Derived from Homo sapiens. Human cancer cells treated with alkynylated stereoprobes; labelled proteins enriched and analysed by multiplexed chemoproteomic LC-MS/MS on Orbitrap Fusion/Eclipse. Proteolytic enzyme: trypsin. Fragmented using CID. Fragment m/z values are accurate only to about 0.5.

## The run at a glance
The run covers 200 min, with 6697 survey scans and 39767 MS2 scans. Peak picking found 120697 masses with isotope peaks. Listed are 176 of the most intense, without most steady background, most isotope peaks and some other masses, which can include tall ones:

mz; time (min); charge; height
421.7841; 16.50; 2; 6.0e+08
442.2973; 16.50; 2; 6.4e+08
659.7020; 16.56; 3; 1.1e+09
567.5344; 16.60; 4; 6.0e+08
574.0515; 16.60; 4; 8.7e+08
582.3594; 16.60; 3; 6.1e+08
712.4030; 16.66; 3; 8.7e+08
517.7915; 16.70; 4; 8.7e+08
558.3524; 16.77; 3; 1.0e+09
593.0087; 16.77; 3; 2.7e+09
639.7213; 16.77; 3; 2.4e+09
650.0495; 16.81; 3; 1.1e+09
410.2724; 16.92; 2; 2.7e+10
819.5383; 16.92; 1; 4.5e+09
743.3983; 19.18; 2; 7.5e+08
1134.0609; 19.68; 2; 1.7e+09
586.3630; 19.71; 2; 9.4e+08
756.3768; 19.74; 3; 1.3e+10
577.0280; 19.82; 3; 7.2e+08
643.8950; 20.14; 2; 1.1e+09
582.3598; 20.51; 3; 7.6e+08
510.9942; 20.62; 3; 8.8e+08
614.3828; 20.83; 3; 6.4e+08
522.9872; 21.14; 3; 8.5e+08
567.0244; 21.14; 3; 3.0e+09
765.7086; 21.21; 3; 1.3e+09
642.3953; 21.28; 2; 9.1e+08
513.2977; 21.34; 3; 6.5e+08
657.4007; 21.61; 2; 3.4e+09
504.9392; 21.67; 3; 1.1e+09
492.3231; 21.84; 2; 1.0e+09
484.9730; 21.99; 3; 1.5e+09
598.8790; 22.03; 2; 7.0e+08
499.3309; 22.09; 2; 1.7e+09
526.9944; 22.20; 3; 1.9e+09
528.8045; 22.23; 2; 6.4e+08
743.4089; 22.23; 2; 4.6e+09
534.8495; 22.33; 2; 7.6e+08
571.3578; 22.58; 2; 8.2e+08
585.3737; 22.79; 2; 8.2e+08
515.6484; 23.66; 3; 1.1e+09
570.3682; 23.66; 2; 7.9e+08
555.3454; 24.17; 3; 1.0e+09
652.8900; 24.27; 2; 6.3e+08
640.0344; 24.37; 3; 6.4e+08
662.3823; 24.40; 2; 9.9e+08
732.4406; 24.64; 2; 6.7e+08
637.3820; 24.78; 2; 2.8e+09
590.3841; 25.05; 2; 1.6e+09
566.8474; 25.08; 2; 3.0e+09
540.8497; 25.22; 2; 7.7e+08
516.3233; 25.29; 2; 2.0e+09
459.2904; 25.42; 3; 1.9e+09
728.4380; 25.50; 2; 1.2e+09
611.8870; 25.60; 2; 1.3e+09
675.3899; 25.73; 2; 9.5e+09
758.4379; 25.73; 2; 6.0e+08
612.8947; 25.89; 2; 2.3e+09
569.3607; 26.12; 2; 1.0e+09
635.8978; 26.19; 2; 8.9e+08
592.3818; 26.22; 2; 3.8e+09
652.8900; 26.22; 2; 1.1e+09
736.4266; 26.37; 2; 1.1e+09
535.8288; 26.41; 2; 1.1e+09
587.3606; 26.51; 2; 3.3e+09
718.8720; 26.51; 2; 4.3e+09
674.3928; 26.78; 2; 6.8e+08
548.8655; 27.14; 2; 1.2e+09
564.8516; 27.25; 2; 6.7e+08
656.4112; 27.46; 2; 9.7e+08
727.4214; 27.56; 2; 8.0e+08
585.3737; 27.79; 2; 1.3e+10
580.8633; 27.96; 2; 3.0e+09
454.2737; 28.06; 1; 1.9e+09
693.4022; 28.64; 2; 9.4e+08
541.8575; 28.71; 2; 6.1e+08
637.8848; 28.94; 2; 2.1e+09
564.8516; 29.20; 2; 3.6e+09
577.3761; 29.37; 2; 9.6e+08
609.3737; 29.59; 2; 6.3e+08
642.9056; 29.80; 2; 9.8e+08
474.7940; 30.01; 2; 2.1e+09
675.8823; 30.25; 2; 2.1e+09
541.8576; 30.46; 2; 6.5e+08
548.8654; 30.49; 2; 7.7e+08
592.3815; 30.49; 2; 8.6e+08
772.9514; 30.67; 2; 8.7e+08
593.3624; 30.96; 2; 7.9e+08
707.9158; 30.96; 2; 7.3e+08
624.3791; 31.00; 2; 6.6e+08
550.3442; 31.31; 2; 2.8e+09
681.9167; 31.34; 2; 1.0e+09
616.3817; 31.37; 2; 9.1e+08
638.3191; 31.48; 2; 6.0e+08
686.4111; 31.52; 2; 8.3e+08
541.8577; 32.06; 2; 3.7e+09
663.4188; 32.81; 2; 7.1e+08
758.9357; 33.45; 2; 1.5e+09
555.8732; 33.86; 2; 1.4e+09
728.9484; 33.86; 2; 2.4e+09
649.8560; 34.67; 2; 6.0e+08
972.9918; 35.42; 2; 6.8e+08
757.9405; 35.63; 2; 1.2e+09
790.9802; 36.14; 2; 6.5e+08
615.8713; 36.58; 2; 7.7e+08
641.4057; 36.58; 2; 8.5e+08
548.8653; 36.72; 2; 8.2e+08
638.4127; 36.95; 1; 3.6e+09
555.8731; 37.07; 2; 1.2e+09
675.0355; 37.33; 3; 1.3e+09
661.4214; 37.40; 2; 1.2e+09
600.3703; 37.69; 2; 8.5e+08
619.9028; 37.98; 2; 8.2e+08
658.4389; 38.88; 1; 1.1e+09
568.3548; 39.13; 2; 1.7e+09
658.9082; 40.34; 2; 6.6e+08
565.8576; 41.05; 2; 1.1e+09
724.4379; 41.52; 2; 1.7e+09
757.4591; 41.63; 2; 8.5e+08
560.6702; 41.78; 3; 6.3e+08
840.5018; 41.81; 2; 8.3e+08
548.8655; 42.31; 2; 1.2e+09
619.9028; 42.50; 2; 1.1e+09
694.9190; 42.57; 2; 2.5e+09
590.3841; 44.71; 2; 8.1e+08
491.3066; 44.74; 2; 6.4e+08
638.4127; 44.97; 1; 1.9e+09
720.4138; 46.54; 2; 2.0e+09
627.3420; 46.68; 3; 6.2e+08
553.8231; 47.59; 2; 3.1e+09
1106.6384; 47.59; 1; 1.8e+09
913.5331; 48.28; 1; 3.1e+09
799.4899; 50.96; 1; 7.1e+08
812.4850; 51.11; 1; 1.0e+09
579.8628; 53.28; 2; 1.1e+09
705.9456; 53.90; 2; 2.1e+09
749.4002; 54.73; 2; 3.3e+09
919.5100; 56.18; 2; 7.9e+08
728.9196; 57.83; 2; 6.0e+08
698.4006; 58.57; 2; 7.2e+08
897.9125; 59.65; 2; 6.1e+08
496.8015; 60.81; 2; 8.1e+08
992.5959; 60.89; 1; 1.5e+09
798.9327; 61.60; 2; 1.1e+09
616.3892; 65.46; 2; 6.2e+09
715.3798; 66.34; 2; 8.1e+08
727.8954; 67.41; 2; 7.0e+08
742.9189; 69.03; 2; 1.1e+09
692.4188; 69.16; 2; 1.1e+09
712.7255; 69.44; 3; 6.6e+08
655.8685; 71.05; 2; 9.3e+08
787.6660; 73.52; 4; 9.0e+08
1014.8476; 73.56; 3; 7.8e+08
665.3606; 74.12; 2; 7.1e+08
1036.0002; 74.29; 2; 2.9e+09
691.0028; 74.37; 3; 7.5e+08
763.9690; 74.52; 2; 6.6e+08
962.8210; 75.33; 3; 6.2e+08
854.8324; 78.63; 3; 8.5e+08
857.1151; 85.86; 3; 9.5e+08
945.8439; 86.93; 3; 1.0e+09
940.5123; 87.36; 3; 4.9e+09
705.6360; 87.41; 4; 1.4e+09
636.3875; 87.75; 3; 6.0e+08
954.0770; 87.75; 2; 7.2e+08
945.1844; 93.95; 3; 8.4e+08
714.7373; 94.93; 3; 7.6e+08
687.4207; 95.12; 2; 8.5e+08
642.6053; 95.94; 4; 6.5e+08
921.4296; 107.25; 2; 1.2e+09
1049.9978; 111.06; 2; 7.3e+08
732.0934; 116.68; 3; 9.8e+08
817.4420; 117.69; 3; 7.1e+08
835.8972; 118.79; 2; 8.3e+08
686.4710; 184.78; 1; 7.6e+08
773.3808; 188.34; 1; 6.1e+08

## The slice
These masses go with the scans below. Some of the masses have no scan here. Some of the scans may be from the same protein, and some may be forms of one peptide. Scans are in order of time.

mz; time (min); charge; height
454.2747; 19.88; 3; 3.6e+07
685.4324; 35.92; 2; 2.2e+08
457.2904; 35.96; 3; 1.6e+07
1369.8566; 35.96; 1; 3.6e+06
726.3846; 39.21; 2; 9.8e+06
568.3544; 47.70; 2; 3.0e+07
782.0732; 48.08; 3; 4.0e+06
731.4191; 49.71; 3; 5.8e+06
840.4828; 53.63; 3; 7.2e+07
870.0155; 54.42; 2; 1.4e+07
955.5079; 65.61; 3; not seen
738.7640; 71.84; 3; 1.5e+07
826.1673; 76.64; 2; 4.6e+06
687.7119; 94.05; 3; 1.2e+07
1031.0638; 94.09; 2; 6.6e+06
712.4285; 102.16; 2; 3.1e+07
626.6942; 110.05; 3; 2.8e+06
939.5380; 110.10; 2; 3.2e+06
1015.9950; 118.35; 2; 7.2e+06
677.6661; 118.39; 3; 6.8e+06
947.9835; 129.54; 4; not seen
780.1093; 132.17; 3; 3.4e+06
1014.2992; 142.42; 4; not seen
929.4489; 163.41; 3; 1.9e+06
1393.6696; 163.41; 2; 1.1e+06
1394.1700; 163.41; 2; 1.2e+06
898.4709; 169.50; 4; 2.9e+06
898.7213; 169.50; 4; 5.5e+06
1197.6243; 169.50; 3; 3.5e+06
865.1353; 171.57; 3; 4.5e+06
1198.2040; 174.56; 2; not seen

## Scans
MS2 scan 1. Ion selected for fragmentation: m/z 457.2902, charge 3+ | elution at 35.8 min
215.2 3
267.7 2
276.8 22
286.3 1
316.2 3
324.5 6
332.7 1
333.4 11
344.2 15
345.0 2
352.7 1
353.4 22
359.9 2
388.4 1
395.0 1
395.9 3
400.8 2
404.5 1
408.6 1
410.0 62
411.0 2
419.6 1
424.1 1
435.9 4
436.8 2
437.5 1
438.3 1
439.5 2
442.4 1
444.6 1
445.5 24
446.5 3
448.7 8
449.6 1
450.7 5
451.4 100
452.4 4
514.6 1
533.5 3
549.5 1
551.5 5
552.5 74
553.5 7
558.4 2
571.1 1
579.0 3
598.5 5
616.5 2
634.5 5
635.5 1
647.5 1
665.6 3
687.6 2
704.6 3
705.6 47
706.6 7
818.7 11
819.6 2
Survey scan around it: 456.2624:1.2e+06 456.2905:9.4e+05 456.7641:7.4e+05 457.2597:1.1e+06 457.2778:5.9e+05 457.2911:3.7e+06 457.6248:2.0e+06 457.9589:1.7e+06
Putative peptide: [TMTpro]-VETAITK[TMTpro]
Chance of being right: 95%
Fragment assignments: y(2)^2+ = 276.8 | y(3)^2+ = 333.4 | b(4)-H2O^2+ = 344.2 | b(4)^2+ = 353.4 | y(4)-H2O^2+ = 359.9 | b(5)^2+ = 410.0 | y(1) = 451.4 | y(1) M+1 = 452.4 | b(2) = 533.5 | y(2) = 552.5 | y(2) M+1 = 553.5 | b(3)-H2O = 616.5 | b(3) = 634.5 | b(3) M+1 = 635.5 | y(3) = 665.6 | b(4) = 705.6 | b(4) M+1 = 706.6 | b(5) = 818.7 | b(5) M+1 = 819.6

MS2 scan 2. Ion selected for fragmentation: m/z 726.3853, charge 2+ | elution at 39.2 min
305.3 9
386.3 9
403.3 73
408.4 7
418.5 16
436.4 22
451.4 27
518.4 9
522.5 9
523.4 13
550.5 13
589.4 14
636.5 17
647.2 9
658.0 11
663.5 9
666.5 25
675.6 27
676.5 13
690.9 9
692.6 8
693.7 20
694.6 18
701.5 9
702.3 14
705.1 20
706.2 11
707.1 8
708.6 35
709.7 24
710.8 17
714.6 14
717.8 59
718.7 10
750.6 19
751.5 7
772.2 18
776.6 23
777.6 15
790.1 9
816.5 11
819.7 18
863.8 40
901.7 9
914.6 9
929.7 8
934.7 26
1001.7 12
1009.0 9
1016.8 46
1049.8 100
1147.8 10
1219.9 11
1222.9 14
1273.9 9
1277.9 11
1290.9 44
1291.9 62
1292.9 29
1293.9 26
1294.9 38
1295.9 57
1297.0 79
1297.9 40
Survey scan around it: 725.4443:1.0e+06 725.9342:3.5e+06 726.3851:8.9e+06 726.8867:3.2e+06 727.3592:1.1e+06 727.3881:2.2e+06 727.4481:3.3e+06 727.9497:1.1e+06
Putative peptide: [TMTpro]-MSLNIADNNR
Chance of being right: 99%
Fragment assignments: y(3)-NH3 = 386.3 | y(3) = 403.3 | a(1) = 408.4 | b(1) = 436.4 | y(4) = 518.4 | b(2) = 523.4 | y(5) = 589.4 | b(3) = 636.5 | parent-H2O^2+ = 717.8 | b(4) = 750.6 | b(4) M+1 = 751.5 | y(7) = 816.5 | b(5) = 863.8 | y(8) = 929.7 | b(6) = 934.7 | y(9) = 1016.8 | b(7) = 1049.8 | b(9) = 1277.9

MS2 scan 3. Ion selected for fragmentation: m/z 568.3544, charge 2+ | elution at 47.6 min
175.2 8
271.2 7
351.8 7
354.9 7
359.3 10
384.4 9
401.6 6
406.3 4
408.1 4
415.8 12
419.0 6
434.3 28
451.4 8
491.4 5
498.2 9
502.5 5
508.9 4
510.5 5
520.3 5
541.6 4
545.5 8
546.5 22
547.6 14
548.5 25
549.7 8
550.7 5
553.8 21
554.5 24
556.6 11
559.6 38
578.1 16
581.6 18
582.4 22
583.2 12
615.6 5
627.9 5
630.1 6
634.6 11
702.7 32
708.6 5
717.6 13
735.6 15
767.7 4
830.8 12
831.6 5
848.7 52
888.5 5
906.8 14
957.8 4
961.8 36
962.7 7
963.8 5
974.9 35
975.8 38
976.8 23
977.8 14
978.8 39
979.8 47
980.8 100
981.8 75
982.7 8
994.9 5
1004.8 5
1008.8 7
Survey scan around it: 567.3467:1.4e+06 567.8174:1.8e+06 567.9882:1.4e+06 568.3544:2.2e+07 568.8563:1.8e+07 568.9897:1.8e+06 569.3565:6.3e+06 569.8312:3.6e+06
Putative peptide: [TMTpro]-ESLTLLR
Chance of being right: 95%
Fragment assignments: y(1) = 175.2 | y(3)-NH3 = 384.4 | y(3) = 401.6 | a(1) = 406.3 | b(1) = 434.3 | y(4) = 502.5 | parent-H2O^2+ = 559.6 | y(5) = 615.6 | b(3) = 634.6 | y(6) = 702.7 | b(4)-H2O = 717.6 | b(4) = 735.6 | b(5)-H2O = 830.8 | b(5)-H2O M+1 = 831.6 | b(5) = 848.7 | b(6) = 961.8 | b(6) M+1 = 962.7

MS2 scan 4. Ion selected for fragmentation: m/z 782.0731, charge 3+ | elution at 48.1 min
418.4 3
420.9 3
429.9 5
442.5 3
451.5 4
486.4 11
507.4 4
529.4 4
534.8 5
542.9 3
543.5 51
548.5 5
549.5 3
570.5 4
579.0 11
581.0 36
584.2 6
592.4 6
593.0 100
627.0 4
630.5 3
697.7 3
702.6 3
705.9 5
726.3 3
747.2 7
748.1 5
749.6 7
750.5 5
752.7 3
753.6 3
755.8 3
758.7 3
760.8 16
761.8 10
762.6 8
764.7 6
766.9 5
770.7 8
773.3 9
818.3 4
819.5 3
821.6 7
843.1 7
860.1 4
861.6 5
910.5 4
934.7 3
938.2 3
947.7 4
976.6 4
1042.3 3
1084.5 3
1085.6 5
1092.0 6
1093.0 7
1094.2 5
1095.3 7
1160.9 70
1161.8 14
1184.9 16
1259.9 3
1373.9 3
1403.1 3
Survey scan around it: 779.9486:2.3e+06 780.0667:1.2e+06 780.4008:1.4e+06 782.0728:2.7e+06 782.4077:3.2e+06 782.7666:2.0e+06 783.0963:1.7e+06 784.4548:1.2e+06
Putative peptide: [TMTpro]-HQSSNLNVPELNSINMSR
Chance of being right: 99%
Fragment assignments: b(1) = 442.5 | b(6)^2+ = 486.4 | y(4) = 507.4 | b(7)^2+ = 543.5 | b(2) = 570.5 | y(10)^2+ = 581.0 | b(8)^2+ = 593.0 | y(11)^2+ = 630.5 | y(7) = 821.6 | y(8) = 934.7 | b(16)^2+ = 1042.3 | y(10) = 1160.9 | y(10) M+1 = 1161.8 | b(8) = 1184.9 | y(11) = 1259.9 | y(12) = 1373.9

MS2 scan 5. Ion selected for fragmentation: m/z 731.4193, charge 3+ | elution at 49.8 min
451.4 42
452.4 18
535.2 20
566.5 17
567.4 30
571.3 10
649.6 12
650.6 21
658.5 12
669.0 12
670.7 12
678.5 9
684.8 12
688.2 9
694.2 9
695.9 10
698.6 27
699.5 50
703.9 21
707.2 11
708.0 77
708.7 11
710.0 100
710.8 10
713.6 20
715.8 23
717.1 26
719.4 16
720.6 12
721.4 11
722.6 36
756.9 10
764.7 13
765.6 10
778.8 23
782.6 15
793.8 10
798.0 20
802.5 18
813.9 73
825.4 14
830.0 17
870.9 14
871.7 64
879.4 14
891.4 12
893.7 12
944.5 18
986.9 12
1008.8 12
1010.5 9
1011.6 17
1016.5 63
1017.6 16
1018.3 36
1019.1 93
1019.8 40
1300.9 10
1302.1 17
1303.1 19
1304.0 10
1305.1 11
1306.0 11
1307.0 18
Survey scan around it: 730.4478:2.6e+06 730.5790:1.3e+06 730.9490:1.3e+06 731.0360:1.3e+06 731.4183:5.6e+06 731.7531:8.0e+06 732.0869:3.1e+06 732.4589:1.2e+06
Putative peptide: [TMTpro]-FDGK[TMTpro]NEDLVDK[TMTpro]
Chance of being right: 99%
Fragment assignments: y(1) = 451.4 | y(2) = 566.5 | b(2) = 567.4 | b(6)^2+ = 650.6 | b(7)^2+ = 708.0 | b(8)^2+ = 764.7 | y(4) = 778.8 | y(9)^2+ = 813.9 | y(5) = 893.7

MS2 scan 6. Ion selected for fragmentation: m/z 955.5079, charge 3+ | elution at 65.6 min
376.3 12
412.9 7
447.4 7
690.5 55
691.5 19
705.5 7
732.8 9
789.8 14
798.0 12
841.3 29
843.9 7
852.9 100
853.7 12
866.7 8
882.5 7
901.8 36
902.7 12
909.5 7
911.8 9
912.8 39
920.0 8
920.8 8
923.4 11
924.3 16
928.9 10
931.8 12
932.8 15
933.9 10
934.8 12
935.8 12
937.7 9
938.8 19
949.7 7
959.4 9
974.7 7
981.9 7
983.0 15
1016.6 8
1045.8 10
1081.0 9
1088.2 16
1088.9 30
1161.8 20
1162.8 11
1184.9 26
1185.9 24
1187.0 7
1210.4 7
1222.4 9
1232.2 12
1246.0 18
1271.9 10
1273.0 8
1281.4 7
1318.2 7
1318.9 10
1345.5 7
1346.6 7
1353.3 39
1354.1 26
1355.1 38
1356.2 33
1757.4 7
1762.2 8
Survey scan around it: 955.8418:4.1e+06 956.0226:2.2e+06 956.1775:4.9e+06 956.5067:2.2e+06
Putative peptide: [TMTpro]-AAQDGSDPDK[TMTpro]SPWPVSSALTAR
Chance of being right: 90%
Fragment assignments: b(1) = 376.3 | b(2) = 447.4 | b(4) = 690.5 | b(4) M+1 = 691.5 | y(7) = 705.5 | b(11)^2+ = 841.3 | y(13)-H2O^2+ = 843.9 | y(13)^2+ = 852.9 | y(9) = 901.8 | y(9) M+1 = 902.7 | b(7)-H2O = 931.8 | b(7) = 949.7 | b(15)^2+ = 1081.0 | y(18)^2+ = 1088.2 | b(9) = 1161.8 | b(9) M+1 = 1162.8 | y(11) = 1184.9 | y(11) M+1 = 1185.9 | y(12) = 1271.9 | y(12) M+1 = 1273.0

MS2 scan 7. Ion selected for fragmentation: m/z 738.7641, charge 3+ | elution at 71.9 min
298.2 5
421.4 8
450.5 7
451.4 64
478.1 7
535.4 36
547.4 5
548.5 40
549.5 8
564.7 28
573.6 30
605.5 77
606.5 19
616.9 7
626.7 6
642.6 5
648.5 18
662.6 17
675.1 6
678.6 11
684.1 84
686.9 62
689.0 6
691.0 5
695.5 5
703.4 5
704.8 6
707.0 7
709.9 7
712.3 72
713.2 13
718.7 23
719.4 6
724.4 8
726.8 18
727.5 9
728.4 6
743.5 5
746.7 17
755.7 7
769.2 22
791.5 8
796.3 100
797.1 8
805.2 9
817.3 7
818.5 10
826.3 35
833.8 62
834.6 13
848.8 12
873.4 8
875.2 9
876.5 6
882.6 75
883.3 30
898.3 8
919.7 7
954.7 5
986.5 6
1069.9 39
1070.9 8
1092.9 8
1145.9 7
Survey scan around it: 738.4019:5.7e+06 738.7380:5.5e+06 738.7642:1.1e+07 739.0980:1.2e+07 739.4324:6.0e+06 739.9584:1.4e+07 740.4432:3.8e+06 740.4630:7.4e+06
Putative peptide: [TMTpro]-HSIAQLDPEALGNIK[TMTpro]
Chance of being right: 98%
Fragment assignments: b(5)^2+ = 421.4 | y(1) = 451.4 | b(6)^2+ = 478.1 | b(7)^2+ = 535.4 | y(2) = 564.7 | y(8)^2+ = 573.6 | b(3) = 642.6 | b(9)^2+ = 648.5 | y(3) = 678.6 | b(10)^2+ = 684.1 | y(4)-NH3 = 718.7 | b(12)^2+ = 769.2 | b(13)^2+ = 826.3 | y(5) = 848.8 | b(14)^2+ = 882.6 | y(6) = 919.7 | b(6) = 954.7 | b(7) = 1069.9 | b(7) M+1 = 1070.9 | y(8) = 1145.9

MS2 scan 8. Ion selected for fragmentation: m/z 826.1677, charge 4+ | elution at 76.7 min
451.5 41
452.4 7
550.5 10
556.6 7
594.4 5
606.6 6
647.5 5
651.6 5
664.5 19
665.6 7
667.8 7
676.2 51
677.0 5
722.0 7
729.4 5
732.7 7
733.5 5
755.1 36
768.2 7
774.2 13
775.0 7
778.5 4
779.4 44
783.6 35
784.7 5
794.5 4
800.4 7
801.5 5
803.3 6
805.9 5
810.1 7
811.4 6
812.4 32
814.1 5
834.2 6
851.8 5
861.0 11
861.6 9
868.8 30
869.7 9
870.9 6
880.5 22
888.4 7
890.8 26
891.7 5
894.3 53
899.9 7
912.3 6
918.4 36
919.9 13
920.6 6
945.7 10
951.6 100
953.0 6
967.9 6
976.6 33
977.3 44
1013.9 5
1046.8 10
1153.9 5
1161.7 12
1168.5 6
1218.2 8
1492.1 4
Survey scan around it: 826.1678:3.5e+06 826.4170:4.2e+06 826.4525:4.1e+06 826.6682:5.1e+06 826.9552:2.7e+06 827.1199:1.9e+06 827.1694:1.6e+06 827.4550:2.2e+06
Putative peptide: [TMTpro]-LM[Oxidation]YEHNLQRTAC[Carbamidomethyl]NMTYGSFGGVK[TMTpro]
Chance of being right: 55%
Fragment assignments: y(1) = 451.5 | y(1) M+1 = 452.4 | y(2) = 550.5 | y(4)-NH3 = 647.5 | y(4) = 664.5 | y(4) M+1 = 665.6 | b(19)^3+ or y(6)-H2O = 880.5 | b(21)^3+ = 918.4 | b(12)^2+ = 919.9 | b(13)^2+ = 976.6 | y(15)^2+ = 977.3

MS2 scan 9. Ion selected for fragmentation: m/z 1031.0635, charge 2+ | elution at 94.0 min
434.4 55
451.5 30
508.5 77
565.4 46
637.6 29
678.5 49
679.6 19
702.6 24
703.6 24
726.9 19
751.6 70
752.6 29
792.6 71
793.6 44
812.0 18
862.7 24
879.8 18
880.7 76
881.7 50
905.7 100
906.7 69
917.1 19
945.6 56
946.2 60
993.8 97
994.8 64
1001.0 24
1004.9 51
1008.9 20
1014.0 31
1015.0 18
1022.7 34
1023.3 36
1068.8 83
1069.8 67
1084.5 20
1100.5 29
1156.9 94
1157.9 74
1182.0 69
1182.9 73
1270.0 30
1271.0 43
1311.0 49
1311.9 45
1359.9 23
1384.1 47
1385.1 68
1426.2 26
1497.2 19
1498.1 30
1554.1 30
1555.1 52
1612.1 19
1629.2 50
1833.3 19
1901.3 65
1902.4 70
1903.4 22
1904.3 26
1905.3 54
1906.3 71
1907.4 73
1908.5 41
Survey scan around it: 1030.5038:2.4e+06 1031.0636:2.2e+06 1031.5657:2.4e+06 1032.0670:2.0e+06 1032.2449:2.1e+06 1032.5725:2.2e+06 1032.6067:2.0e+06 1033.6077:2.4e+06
Putative peptide: [TMTpro]-EMLNLYIENEGK[TMTpro]
Chance of being right: 99%
Fragment assignments: b(1) = 434.4 | y(1) = 451.5 | y(2) = 508.5 | b(2) = 565.4 | y(3) = 637.6 | b(3) = 678.5 | b(3) M+1 = 679.6 | y(4) = 751.6 | y(4) M+1 = 752.6 | b(4) = 792.6 | b(4) M+1 = 793.6 | y(5)-H2O = 862.7 | y(5) = 880.7 | y(5) M+1 = 881.7 | b(5) = 905.7 | b(5) M+1 = 906.7 | y(6) = 993.8 | y(6) M+1 = 994.8 | b(6) = 1068.8 | b(6) M+1 = 1069.8 | y(7) = 1156.9 | y(7) M+1 = 1157.9 | b(7) = 1182.0 | y(8) = 1270.0 | b(8) = 1311.0 | b(8) M+1 = 1311.9 | y(9) = 1384.1 | y(10) = 1497.2 | b(10) = 1554.1

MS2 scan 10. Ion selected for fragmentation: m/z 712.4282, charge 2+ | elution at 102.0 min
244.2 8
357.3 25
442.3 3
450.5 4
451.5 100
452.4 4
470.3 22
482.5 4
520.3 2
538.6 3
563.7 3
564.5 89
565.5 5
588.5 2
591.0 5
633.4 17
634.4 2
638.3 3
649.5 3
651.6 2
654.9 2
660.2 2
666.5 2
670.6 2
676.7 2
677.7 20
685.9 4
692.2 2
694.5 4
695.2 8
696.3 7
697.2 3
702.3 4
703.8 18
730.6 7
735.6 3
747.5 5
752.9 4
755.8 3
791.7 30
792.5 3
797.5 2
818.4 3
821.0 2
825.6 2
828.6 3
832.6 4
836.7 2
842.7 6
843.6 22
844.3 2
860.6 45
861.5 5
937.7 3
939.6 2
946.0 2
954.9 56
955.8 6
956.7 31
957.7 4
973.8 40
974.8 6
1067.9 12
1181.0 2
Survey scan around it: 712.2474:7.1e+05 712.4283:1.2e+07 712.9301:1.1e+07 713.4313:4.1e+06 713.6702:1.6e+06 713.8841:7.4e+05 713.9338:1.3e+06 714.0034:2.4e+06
Putative peptide: DQLIYNLLK[TMTpro]
Chance of being right: 99%
Fragment assignments: b(2) = 244.2 | b(3) = 357.3 | y(1) = 451.5 | b(4) = 470.3 | y(2) = 564.5 | y(2) M+1 = 565.5 | y(7)^2+ = 591.0 | b(5) = 633.4 | b(5) M+1 = 634.4 | y(3) = 677.7 | parent-H2O^2+ = 703.8 | b(6) = 747.5 | y(4) = 791.7 | y(4) M+1 = 792.5 | a(7) = 832.6 | b(7)-H2O = 842.7 | b(7)-NH3 = 843.6 | b(7) = 860.6 | b(7) M+1 = 861.5 | y(5)-NH3 = 937.7 | y(5) = 954.9 | b(8)-NH3 = 956.7 | b(8)-NH3 M+1 = 957.7 | b(8) = 973.8 | b(8) M+1 = 974.8 | y(6) = 1067.9 | y(7) = 1181.0

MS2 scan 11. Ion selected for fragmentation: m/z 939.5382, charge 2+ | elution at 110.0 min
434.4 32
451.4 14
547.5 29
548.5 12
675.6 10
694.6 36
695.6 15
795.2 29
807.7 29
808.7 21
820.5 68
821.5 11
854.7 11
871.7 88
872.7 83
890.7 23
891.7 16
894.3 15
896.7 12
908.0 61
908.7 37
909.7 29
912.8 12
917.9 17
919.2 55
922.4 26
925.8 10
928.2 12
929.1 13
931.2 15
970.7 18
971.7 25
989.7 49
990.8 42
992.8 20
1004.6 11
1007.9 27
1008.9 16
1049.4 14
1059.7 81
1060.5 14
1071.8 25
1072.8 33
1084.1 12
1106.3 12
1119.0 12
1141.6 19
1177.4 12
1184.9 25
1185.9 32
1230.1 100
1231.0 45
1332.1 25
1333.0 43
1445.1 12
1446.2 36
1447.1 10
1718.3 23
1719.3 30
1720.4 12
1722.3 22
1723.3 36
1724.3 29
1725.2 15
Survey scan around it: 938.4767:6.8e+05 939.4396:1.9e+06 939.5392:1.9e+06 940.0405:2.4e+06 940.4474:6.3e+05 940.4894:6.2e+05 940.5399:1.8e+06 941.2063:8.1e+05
Putative peptide: [TMTpro]-EIFLTVPVGGGESLR
Chance of being right: 99%
Fragment assignments: b(1) = 434.4 | b(2) = 547.5 | b(2) M+1 = 548.5 | y(7) = 675.6 | b(3) = 694.6 | b(3) M+1 = 695.6 | b(4) = 807.7 | y(9) = 871.7 | b(5)-H2O = 890.7 | b(5)-H2O M+1 = 891.7 | b(5) = 908.7 | y(10) = 970.7 | b(6)-H2O = 989.7 | b(6) = 1007.9 | b(6) M+1 = 1008.9 | y(11) = 1071.8 | y(12) = 1184.9 | b(8)-H2O = 1185.9 | y(13) = 1332.1 | y(14) = 1445.1

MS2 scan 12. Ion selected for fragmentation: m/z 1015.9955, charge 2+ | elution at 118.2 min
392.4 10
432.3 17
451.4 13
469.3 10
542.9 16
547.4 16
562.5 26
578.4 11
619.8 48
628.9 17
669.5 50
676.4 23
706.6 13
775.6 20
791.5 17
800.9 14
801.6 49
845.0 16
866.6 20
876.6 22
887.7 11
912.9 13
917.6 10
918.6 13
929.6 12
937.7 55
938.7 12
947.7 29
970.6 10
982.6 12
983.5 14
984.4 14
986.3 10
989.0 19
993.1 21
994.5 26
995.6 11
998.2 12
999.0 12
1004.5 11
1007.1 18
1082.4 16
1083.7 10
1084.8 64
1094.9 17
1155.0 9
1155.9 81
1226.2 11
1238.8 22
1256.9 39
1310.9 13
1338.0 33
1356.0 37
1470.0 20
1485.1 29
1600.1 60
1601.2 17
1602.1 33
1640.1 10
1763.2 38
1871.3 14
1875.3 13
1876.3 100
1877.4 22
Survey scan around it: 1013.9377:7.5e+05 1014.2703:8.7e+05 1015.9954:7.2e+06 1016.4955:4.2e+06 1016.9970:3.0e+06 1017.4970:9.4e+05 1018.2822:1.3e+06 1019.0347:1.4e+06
Putative peptide: [TMTpro]-SGIGSC[Carbamidomethyl]AFATVEDYLH
Chance of being right: 99%
Fragment assignments: b(1) = 392.4 | y(3) = 432.3 | y(4) = 547.4 | b(3) = 562.5 | b(4) = 619.8 | y(5) = 676.4 | b(5) = 706.6 | y(6) = 775.6 | b(6) = 866.6 | y(7) = 876.6 | b(7) = 937.7 | b(7) M+1 = 938.7 | y(8) = 947.7 | parent-H2O^2+ = 1007.1 | b(8) = 1084.8 | y(9) = 1094.9 | b(9) = 1155.9 | b(10)-H2O = 1238.8 | b(10) = 1256.9 | b(11)-H2O = 1338.0 | b(11) = 1356.0 | y(13) = 1470.0 | b(12) = 1485.1 | b(13) = 1600.1 | b(13) M+1 = 1601.2 | y(15) = 1640.1 | b(14) = 1763.2 | b(15) = 1876.3 | b(15) M+1 = 1877.4

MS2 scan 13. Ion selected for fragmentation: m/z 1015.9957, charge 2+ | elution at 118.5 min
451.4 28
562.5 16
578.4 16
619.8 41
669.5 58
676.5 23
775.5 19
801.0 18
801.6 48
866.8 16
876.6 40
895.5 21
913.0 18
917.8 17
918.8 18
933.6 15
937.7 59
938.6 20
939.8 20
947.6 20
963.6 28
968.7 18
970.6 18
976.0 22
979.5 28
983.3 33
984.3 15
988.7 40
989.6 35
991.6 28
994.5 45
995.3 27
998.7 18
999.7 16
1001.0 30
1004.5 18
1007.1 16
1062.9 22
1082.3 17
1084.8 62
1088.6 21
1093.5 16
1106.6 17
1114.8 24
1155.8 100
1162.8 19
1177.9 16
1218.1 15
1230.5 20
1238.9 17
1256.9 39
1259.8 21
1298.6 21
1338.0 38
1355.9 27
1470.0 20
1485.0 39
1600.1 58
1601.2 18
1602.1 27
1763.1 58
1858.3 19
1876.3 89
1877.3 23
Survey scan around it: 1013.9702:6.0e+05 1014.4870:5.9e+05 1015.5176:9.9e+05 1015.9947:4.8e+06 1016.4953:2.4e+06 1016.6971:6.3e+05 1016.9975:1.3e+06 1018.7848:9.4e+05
The same precursor as scan 12 and at about the same time. Recurring here: that scan's b(13), b(14), b(15), y(5), y(6), y(7), y(8) and y(13).
Putative peptide: [TMTpro]-SGIGSC[Carbamidomethyl]AFATVEDYLH
Chance of being right: 99%
Fragment assignments: b(3) = 562.5 | b(4) = 619.8 | y(5) = 676.5 | y(6) = 775.5 | b(6) = 866.8 | y(7) = 876.6 | b(7) = 937.7 | b(7) M+1 = 938.6 | y(8) = 947.6 | parent-H2O^2+ = 1007.1 | b(8) = 1084.8 | b(9) = 1155.8 | b(10)-H2O = 1238.9 | b(10) = 1256.9 | b(11)-H2O = 1338.0 | b(11) = 1355.9 | y(13) = 1470.0 | b(12) = 1485.0 | b(13) = 1600.1 | b(13) M+1 = 1601.2 | b(14) = 1763.1 | b(15) = 1876.3 | b(15) M+1 = 1877.3

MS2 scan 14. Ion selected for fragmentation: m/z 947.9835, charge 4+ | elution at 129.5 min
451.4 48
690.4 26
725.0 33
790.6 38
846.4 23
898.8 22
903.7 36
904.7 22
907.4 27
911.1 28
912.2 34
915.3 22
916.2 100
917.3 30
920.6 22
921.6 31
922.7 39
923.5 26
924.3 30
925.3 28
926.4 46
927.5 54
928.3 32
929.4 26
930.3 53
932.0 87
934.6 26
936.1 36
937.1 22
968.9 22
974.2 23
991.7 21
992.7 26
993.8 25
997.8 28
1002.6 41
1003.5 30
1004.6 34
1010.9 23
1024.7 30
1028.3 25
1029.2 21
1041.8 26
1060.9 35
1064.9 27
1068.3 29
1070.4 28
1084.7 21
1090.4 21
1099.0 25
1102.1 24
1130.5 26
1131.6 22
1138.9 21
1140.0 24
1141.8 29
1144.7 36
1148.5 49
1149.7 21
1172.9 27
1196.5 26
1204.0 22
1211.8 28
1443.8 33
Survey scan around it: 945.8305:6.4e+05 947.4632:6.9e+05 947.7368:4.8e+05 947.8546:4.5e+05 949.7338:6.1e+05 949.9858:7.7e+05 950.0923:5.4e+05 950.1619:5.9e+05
Putative peptide: no peptide assigned

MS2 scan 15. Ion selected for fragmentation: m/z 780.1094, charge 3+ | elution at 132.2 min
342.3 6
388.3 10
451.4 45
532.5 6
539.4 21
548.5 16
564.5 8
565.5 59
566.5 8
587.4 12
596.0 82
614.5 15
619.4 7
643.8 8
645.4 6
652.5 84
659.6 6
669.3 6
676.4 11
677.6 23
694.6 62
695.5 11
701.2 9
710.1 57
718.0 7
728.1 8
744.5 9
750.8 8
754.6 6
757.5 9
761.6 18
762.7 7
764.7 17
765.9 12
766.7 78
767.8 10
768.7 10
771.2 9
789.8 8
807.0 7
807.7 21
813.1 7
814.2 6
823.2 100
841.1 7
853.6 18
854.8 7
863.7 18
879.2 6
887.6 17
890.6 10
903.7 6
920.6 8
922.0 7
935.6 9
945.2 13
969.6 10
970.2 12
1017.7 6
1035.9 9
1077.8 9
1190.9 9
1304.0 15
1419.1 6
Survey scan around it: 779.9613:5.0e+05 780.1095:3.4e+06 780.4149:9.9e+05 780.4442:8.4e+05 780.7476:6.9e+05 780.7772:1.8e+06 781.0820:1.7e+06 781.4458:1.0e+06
Putative peptide: [TMTpro]-NLSSDQQLIDLLENK[TMTpro]
Chance of being right: 99%
Fragment assignments: y(1) = 451.4 | b(2) = 532.5 | b(7)^2+ = 539.4 | y(2)-NH3 = 548.5 | y(2) = 565.5 | y(2) M+1 = 566.5 | b(8)^2+ = 596.0 | b(3) = 619.4 | b(9)^2+ = 652.5 | y(3)-H2O = 676.4 | y(3)-NH3 = 677.6 | y(3) = 694.6 | b(10)-H2O^2+ = 701.2 | b(10)^2+ = 710.1 | y(10)-H2O^2+ = 750.8 | b(11)-H2O^2+ = 757.5 | b(11)^2+ = 766.7 | y(4) = 807.7 | b(12)^2+ = 823.2 | b(13)^2+ = 887.6 | y(5)-NH3 = 903.7 | y(5) = 920.6 | b(14)-H2O^2+ = 935.6 | y(6)-H2O = 1017.7 | y(6) = 1035.9 | b(7) = 1077.8 | b(8) = 1190.9 | b(9) = 1304.0 | b(10) = 1419.1

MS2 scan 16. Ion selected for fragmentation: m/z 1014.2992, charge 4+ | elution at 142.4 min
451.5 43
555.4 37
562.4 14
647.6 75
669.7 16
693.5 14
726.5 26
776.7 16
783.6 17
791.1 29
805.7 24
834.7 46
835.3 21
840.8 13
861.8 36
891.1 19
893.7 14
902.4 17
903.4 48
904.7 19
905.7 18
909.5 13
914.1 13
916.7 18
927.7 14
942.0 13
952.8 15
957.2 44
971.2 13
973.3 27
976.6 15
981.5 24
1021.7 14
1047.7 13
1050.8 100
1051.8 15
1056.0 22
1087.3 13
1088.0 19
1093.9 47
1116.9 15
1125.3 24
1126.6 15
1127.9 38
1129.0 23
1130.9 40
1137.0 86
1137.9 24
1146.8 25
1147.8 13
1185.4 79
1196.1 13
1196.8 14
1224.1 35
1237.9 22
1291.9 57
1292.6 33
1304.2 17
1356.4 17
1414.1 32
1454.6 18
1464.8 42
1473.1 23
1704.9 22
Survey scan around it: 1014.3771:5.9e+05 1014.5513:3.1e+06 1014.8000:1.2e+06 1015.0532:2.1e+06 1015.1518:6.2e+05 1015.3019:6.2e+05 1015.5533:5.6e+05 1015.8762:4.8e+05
Putative peptide: [TMTpro]-SAVMSFTVTDEPVYIDLTLSENK[TMTpro]EEPVK[TMTpro]
Chance of being right: 99%
Fragment assignments: y(1) = 451.5 | b(3) = 562.4 | y(3) = 647.6 | y(6)^2+ = 669.7 | b(4) = 693.5 | y(7)^2+ = 726.5 | y(4) = 776.7 | y(8)^2+ = 791.1 | y(9)^2+ = 834.7 | y(17)^3+ = 861.8 | y(10)^2+ = 891.1 | b(14)^2+ = 916.7 | b(6) = 927.7 | y(11)^2+ = 942.0 | b(15)^2+ = 973.3 | b(16)-H2O^2+ = 1021.7 | y(13)^2+ = 1056.0 | b(17)^2+ = 1087.3 | b(8) = 1127.9 | b(8) M+1 = 1129.0 | b(20)^2+ = 1237.9 | y(17)^2+ = 1291.9 | y(18)^2+ = 1356.4 | y(19)^2+ = 1414.1

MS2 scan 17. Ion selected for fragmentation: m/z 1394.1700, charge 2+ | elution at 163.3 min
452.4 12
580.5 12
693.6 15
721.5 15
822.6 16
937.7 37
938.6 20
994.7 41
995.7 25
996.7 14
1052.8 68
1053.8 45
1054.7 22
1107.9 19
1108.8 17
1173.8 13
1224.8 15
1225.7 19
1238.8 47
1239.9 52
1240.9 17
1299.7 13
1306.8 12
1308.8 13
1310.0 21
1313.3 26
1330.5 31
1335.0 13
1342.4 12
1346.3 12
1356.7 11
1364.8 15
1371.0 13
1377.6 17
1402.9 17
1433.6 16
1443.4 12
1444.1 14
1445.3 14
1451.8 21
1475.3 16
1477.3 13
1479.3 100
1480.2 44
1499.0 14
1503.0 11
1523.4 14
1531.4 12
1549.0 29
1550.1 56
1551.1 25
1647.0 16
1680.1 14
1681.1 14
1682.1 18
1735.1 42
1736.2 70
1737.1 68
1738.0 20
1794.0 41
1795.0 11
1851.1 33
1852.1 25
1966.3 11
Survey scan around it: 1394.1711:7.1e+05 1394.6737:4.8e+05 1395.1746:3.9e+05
Putative peptide: [TMTpro]-FQLEDDGEFYMIGSEVGN[Deamidated]YLR
Chance of being right: 85%
Fragment assignments: b(1) = 452.4 | b(2) = 580.5 | b(3) = 693.6 | b(4) = 822.6 | b(5) = 937.7 | b(6) = 1052.8 | b(6) M+1 = 1053.8 | b(8) = 1238.8 | y(11) = 1239.9 | y(11) M+1 = 1240.9 | y(12) = 1402.9 | b(10) = 1549.0 | y(13) = 1550.1 | y(13) M+1 = 1551.1 | b(11) = 1680.1 | b(11) M+1 = 1681.1 | y(15) = 1736.2 | y(15) M+1 = 1737.1 | y(16) = 1851.1 | y(16) M+1 = 1852.1 | y(17) = 1966.3

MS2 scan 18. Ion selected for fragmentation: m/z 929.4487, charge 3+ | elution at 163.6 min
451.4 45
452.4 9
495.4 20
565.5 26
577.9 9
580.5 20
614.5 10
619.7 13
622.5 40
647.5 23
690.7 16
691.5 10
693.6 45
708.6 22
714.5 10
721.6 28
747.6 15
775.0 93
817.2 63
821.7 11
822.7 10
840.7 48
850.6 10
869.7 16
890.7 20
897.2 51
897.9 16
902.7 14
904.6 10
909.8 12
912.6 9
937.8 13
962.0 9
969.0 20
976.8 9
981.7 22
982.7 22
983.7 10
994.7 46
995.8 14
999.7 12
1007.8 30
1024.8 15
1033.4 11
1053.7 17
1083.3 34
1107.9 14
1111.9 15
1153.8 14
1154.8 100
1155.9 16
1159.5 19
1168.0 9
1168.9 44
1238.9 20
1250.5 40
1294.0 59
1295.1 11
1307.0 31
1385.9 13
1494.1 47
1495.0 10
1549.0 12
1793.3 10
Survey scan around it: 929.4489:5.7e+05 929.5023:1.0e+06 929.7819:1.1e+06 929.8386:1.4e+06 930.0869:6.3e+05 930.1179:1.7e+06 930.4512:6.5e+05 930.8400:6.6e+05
Putative peptide: [TMTpro]-FQLEDDGEFYMIGSEVGNYLR
Chance of being right: 99%
Fragment assignments: y(3) = 451.4 | y(4) = 565.5 | b(2) = 580.5 | y(5) = 622.5 | b(3) = 693.6 | y(6) = 721.6 | y(13)^2+ or b(10)^2+ = 775.0 | b(11)^2+ = 840.7 | y(7) = 850.6 | b(12)^2+ = 897.2 | b(5) or y(8) = 937.8 | y(9) = 994.7 | y(9) M+1 = 995.8 | b(15)-H2O^2+ = 1024.8 | b(16)^2+ = 1083.3 | y(10) = 1107.9 | b(17)^2+ = 1111.9 | y(20)^2+ = 1168.0 | b(18)^2+ = 1168.9 | y(11) or b(8) = 1238.9 | b(19)^2+ = 1250.5 | b(20)^2+ = 1307.0 | b(9) = 1385.9 | y(13) or b(10) = 1549.0

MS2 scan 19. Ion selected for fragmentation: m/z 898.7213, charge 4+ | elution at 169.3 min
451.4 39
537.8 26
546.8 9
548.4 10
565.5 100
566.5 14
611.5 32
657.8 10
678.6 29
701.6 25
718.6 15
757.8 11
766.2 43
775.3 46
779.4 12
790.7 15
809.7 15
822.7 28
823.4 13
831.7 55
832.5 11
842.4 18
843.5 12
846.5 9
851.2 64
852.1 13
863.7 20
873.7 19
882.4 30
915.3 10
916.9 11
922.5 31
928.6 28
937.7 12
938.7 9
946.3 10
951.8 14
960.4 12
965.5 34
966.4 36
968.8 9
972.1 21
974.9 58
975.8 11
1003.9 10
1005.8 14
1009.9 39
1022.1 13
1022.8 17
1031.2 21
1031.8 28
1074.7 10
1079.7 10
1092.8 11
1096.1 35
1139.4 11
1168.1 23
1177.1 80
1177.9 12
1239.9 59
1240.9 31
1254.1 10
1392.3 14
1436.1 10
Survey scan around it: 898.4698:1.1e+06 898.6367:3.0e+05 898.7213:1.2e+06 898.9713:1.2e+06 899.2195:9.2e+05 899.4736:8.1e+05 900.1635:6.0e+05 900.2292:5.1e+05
Putative peptide: [TMTpro]-EDLQTNSFPVLLTQGLESNDFEMLNK[TMTpro] isolated at M+1
Chance of being right: 75%
Not ruled out: [TMTpro]-EDLQTN[Deamidated]SFPVLLTQGLESNDFEMLNK[TMTpro] (prob. 20%)
Fragment assignments (first sequence): y(1) = 451.4 | y(2)-NH3 = 548.4 | y(2) = 565.5 | y(2) M+1 = 566.5 | y(3) = 678.6 | y(9)^2+ = 701.6 | y(10)^2+ = 766.2 | b(11)^2+ = 775.3 | b(4) = 790.7 | y(4) = 809.7 | b(12)^2+ = 831.7 | y(12)^2+ = 851.2 | b(13)^2+ = 882.4 | y(13)^2+ = 915.3 | b(14)^2+ = 946.3 | y(14)^2+ = 965.5 | b(15)^2+ = 974.9 | b(6) = 1005.8 | y(15)^2+ or b(16)-H2O^2+ = 1022.1 | b(16)^2+ = 1031.2 | b(7)-H2O = 1074.7 | b(7) = 1092.8 | b(18)^2+ = 1139.4 | y(18)^2+ = 1177.1 | b(8) = 1239.9 | b(8) M+1 = 1240.9 | b(20)^2+ = 1254.1

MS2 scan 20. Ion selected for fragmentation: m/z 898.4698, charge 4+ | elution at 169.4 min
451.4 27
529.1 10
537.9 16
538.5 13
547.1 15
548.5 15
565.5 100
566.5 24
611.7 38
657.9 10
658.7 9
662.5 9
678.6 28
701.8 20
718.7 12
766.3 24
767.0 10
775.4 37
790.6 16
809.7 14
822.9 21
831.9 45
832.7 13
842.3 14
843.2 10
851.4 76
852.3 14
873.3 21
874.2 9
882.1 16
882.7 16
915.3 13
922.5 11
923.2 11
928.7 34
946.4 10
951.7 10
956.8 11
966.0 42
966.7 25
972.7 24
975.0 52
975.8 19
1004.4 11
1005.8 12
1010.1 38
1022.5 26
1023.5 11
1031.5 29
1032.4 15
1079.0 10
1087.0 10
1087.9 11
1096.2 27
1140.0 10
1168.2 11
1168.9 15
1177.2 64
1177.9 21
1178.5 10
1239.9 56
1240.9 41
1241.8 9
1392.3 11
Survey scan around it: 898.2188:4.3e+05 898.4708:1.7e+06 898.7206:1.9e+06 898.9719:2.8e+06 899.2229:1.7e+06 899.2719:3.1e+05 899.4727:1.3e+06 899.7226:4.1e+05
Putative peptide: [TMTpro]-EDLQTNSFPVLLTQGLESNDFEMLNK[TMTpro]
Chance of being right: 99%
Fragment assignments: y(1) = 451.4 | y(2)-NH3 = 548.5 | y(2) = 565.5 | y(2) M+1 = 566.5 | b(3) = 662.5 | y(3) = 678.6 | y(9)^2+ = 701.8 | b(4) = 790.6 | y(4) = 809.7 | b(12)^2+ = 831.9 | y(12)^2+ = 851.4 | b(13)-H2O^2+ = 873.3 | b(13)^2+ = 882.1 | y(13)^2+ = 915.3 | b(14)^2+ = 946.4 | y(14)^2+ = 966.0 | b(15)^2+ = 975.0 | b(6) = 1005.8 | b(16)^2+ = 1031.5 | y(16)^2+ = 1079.0 | b(8) = 1239.9 | b(8) M+1 = 1240.9

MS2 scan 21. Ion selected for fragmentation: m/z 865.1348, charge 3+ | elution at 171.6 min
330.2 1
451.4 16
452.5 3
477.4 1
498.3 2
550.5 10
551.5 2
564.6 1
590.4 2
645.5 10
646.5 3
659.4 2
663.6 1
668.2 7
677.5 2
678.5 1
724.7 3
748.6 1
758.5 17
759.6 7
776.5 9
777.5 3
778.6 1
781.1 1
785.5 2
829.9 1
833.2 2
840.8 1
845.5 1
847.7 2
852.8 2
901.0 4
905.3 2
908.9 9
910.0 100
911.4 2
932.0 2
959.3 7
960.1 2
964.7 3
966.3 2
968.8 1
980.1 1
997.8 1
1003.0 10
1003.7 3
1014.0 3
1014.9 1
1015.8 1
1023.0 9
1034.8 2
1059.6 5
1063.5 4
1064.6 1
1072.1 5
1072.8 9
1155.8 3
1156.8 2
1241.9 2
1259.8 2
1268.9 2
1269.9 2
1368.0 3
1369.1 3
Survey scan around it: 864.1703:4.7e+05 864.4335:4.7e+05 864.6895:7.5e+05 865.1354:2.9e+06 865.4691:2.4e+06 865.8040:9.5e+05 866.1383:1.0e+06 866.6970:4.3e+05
Putative peptide: DDVFLSVPC[Carbamidomethyl]ILGQNGISDLVK[TMTpro]
Chance of being right: 99%
Fragment assignments: y(1) = 451.4 | y(1) M+1 = 452.5 | y(2) = 550.5 | y(2) M+1 = 551.5 | b(5) = 590.4 | y(3)-H2O = 645.5 | y(3)-H2O M+1 = 646.5 | y(10)^2+ = 668.2 | y(11)^2+ = 724.7 | b(7)-H2O = 758.5 | b(7)-H2O M+1 = 759.6 | b(7) = 776.5 | b(7) M+1 = 777.5 | y(5)-H2O = 847.7 | b(17)^2+ = 908.9 | y(14)^2+ = 910.0 | y(15)^2+ = 959.3 | b(18)^2+ = 966.3 | y(16)^2+ = 1003.0 | b(19)^2+ = 1023.0 | b(20)^2+ = 1072.1

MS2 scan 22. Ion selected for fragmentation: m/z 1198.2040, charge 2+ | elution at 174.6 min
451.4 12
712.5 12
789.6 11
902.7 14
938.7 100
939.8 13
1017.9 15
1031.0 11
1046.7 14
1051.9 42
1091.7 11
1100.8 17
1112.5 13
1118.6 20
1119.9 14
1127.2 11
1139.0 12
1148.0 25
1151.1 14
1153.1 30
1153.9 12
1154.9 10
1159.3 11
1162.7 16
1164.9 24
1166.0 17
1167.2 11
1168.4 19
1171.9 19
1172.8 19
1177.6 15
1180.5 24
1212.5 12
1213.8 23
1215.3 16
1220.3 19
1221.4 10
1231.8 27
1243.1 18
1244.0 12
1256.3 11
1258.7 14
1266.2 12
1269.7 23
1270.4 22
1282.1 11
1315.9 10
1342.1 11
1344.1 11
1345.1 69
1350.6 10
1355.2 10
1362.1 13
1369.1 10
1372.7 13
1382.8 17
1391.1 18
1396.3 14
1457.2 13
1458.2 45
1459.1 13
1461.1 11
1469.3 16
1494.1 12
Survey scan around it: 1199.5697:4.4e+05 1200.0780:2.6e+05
Putative peptide: [TMTpro]-ILEEIDTLILPENFK[TMTpro]
Chance of being right: 99%
Fragment assignments: y(1) = 451.4 | y(3) = 712.5 | b(4) = 789.6 | b(5) = 902.7 | y(5) = 938.7 | y(5) M+1 = 939.8 | b(6) = 1017.9 | y(6) = 1051.9 | b(7)-H2O = 1100.8 | y(7) = 1164.9 | y(7) M+1 = 1166.0 | b(8)-H2O = 1213.8 | b(8) = 1231.8 | b(9) = 1345.1 | b(10) = 1458.2 | b(10) M+1 = 1459.1 | y(10) = 1494.1

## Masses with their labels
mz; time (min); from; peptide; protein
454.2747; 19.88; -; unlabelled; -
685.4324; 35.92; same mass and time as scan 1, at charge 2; [TMTpro]-VETAITK[TMTpro]; WDR43
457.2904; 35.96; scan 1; [TMTpro]-VETAITK[TMTpro]; WDR43
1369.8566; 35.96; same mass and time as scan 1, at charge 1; [TMTpro]-VETAITK[TMTpro]; WDR43
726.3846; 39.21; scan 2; [TMTpro]-MSLNIADNNR; AMFR
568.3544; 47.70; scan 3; [TMTpro]-ESLTLLR; OTULIN
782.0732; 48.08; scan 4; [TMTpro]-HQSSNLNVPELNSINMSR; RANBP9
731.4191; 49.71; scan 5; [TMTpro]-FDGK[TMTpro]NEDLVDK[TMTpro]; OTULIN
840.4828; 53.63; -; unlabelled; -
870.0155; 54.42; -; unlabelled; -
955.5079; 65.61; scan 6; [TMTpro]-AAQDGSDPDK[TMTpro]SPWPVSSALTAR; CHD6
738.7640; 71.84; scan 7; [TMTpro]-HSIAQLDPEALGNIK[TMTpro]; CDCA8
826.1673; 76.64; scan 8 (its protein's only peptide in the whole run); [TMTpro]-LM[Oxidation]YEHNLQRTAC[Carbamidomethyl]NMTYGSFGGVK[TMTpro] (uncertain); BBS9, if the peptide is right (rests on one peptide)
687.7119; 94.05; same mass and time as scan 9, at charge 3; [TMTpro]-EMLNLYIENEGK[TMTpro]; HSPA4
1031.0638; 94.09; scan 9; [TMTpro]-EMLNLYIENEGK[TMTpro]; HSPA4
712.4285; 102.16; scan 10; DQLIYNLLK[TMTpro]; LDHA
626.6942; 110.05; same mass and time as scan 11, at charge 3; [TMTpro]-EIFLTVPVGGGESLR; CDCA8
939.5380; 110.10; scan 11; [TMTpro]-EIFLTVPVGGGESLR; CDCA8
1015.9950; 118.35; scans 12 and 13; [TMTpro]-SGIGSC[Carbamidomethyl]AFATVEDYLH; RANBP9
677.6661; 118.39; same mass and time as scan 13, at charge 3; [TMTpro]-SGIGSC[Carbamidomethyl]AFATVEDYLH; RANBP9
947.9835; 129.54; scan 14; unlabelled; -
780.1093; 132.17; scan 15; [TMTpro]-NLSSDQQLIDLLENK[TMTpro]; CHD6
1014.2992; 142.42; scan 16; [TMTpro]-SAVMSFTVTDEPVYIDLTLSENK[TMTpro]EEPVK[TMTpro]; WDR43
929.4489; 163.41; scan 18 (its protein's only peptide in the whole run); [TMTpro]-FQLEDDGEFYMIGSEVGNYLR; SMARCB1 (rests on one peptide)
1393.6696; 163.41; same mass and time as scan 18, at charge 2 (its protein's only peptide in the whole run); [TMTpro]-FQLEDDGEFYMIGSEVGNYLR; SMARCB1 (rests on one peptide)
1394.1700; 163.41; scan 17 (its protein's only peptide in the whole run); [TMTpro]-FQLEDDGEFYMIGSEVGN[Deamidated]YLR; SMARCB1 (rests on one peptide)
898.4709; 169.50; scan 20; [TMTpro]-EDLQTNSFPVLLTQGLESNDFEMLNK[TMTpro]; WDR43
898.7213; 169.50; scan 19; [TMTpro]-EDLQTNSFPVLLTQGLESNDFEMLNK[TMTpro] isolated at M+1 (uncertain); WDR43
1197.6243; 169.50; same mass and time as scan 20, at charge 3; [TMTpro]-EDLQTNSFPVLLTQGLESNDFEMLNK[TMTpro]; WDR43
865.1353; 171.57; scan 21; DDVFLSVPC[Carbamidomethyl]ILGQNGISDLVK[TMTpro]; LDHA
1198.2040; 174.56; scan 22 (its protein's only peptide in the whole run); [TMTpro]-ILEEIDTLILPENFK[TMTpro]; BAG1 (rests on one peptide)

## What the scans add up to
- Scans 1, 16, 19 and 20: 3 peptides of WD repeat-containing protein 43 (WDR43, Q15061). These scans cover residues 259-286, 385-391 and 455-480 of its 677 residues.
- Scans 3 and 5: 2 peptides of Ubiquitin thioesterase otulin (OTULIN, Q96BN8). These scans cover residues 177-187 and 190-196 of its 352 residues.
- Scans 4, 12 and 13: 2 peptides of Ran-binding protein 9 (RANBP9, Q96S59). These scans cover residues 532-549 and 714-729 of its 729 residues.
- Scans 6 and 15: 2 peptides of Chromodomain-helicase-DNA-binding protein 6 (CHD6, Q8TD26). These scans cover residues 1376-1397 and 1837-1851 of its 2715 residues.
- Scans 7 and 11: 2 peptides of Borealin (CDCA8, Q53HL2). These scans cover residues 226-240 and 249-263 of its 280 residues.
- Scans 10 and 21: 2 peptides of L-lactate dehydrogenase A chain (LDHA, P00338). These scans cover residues 6-14 and 285-305 of its 332 residues.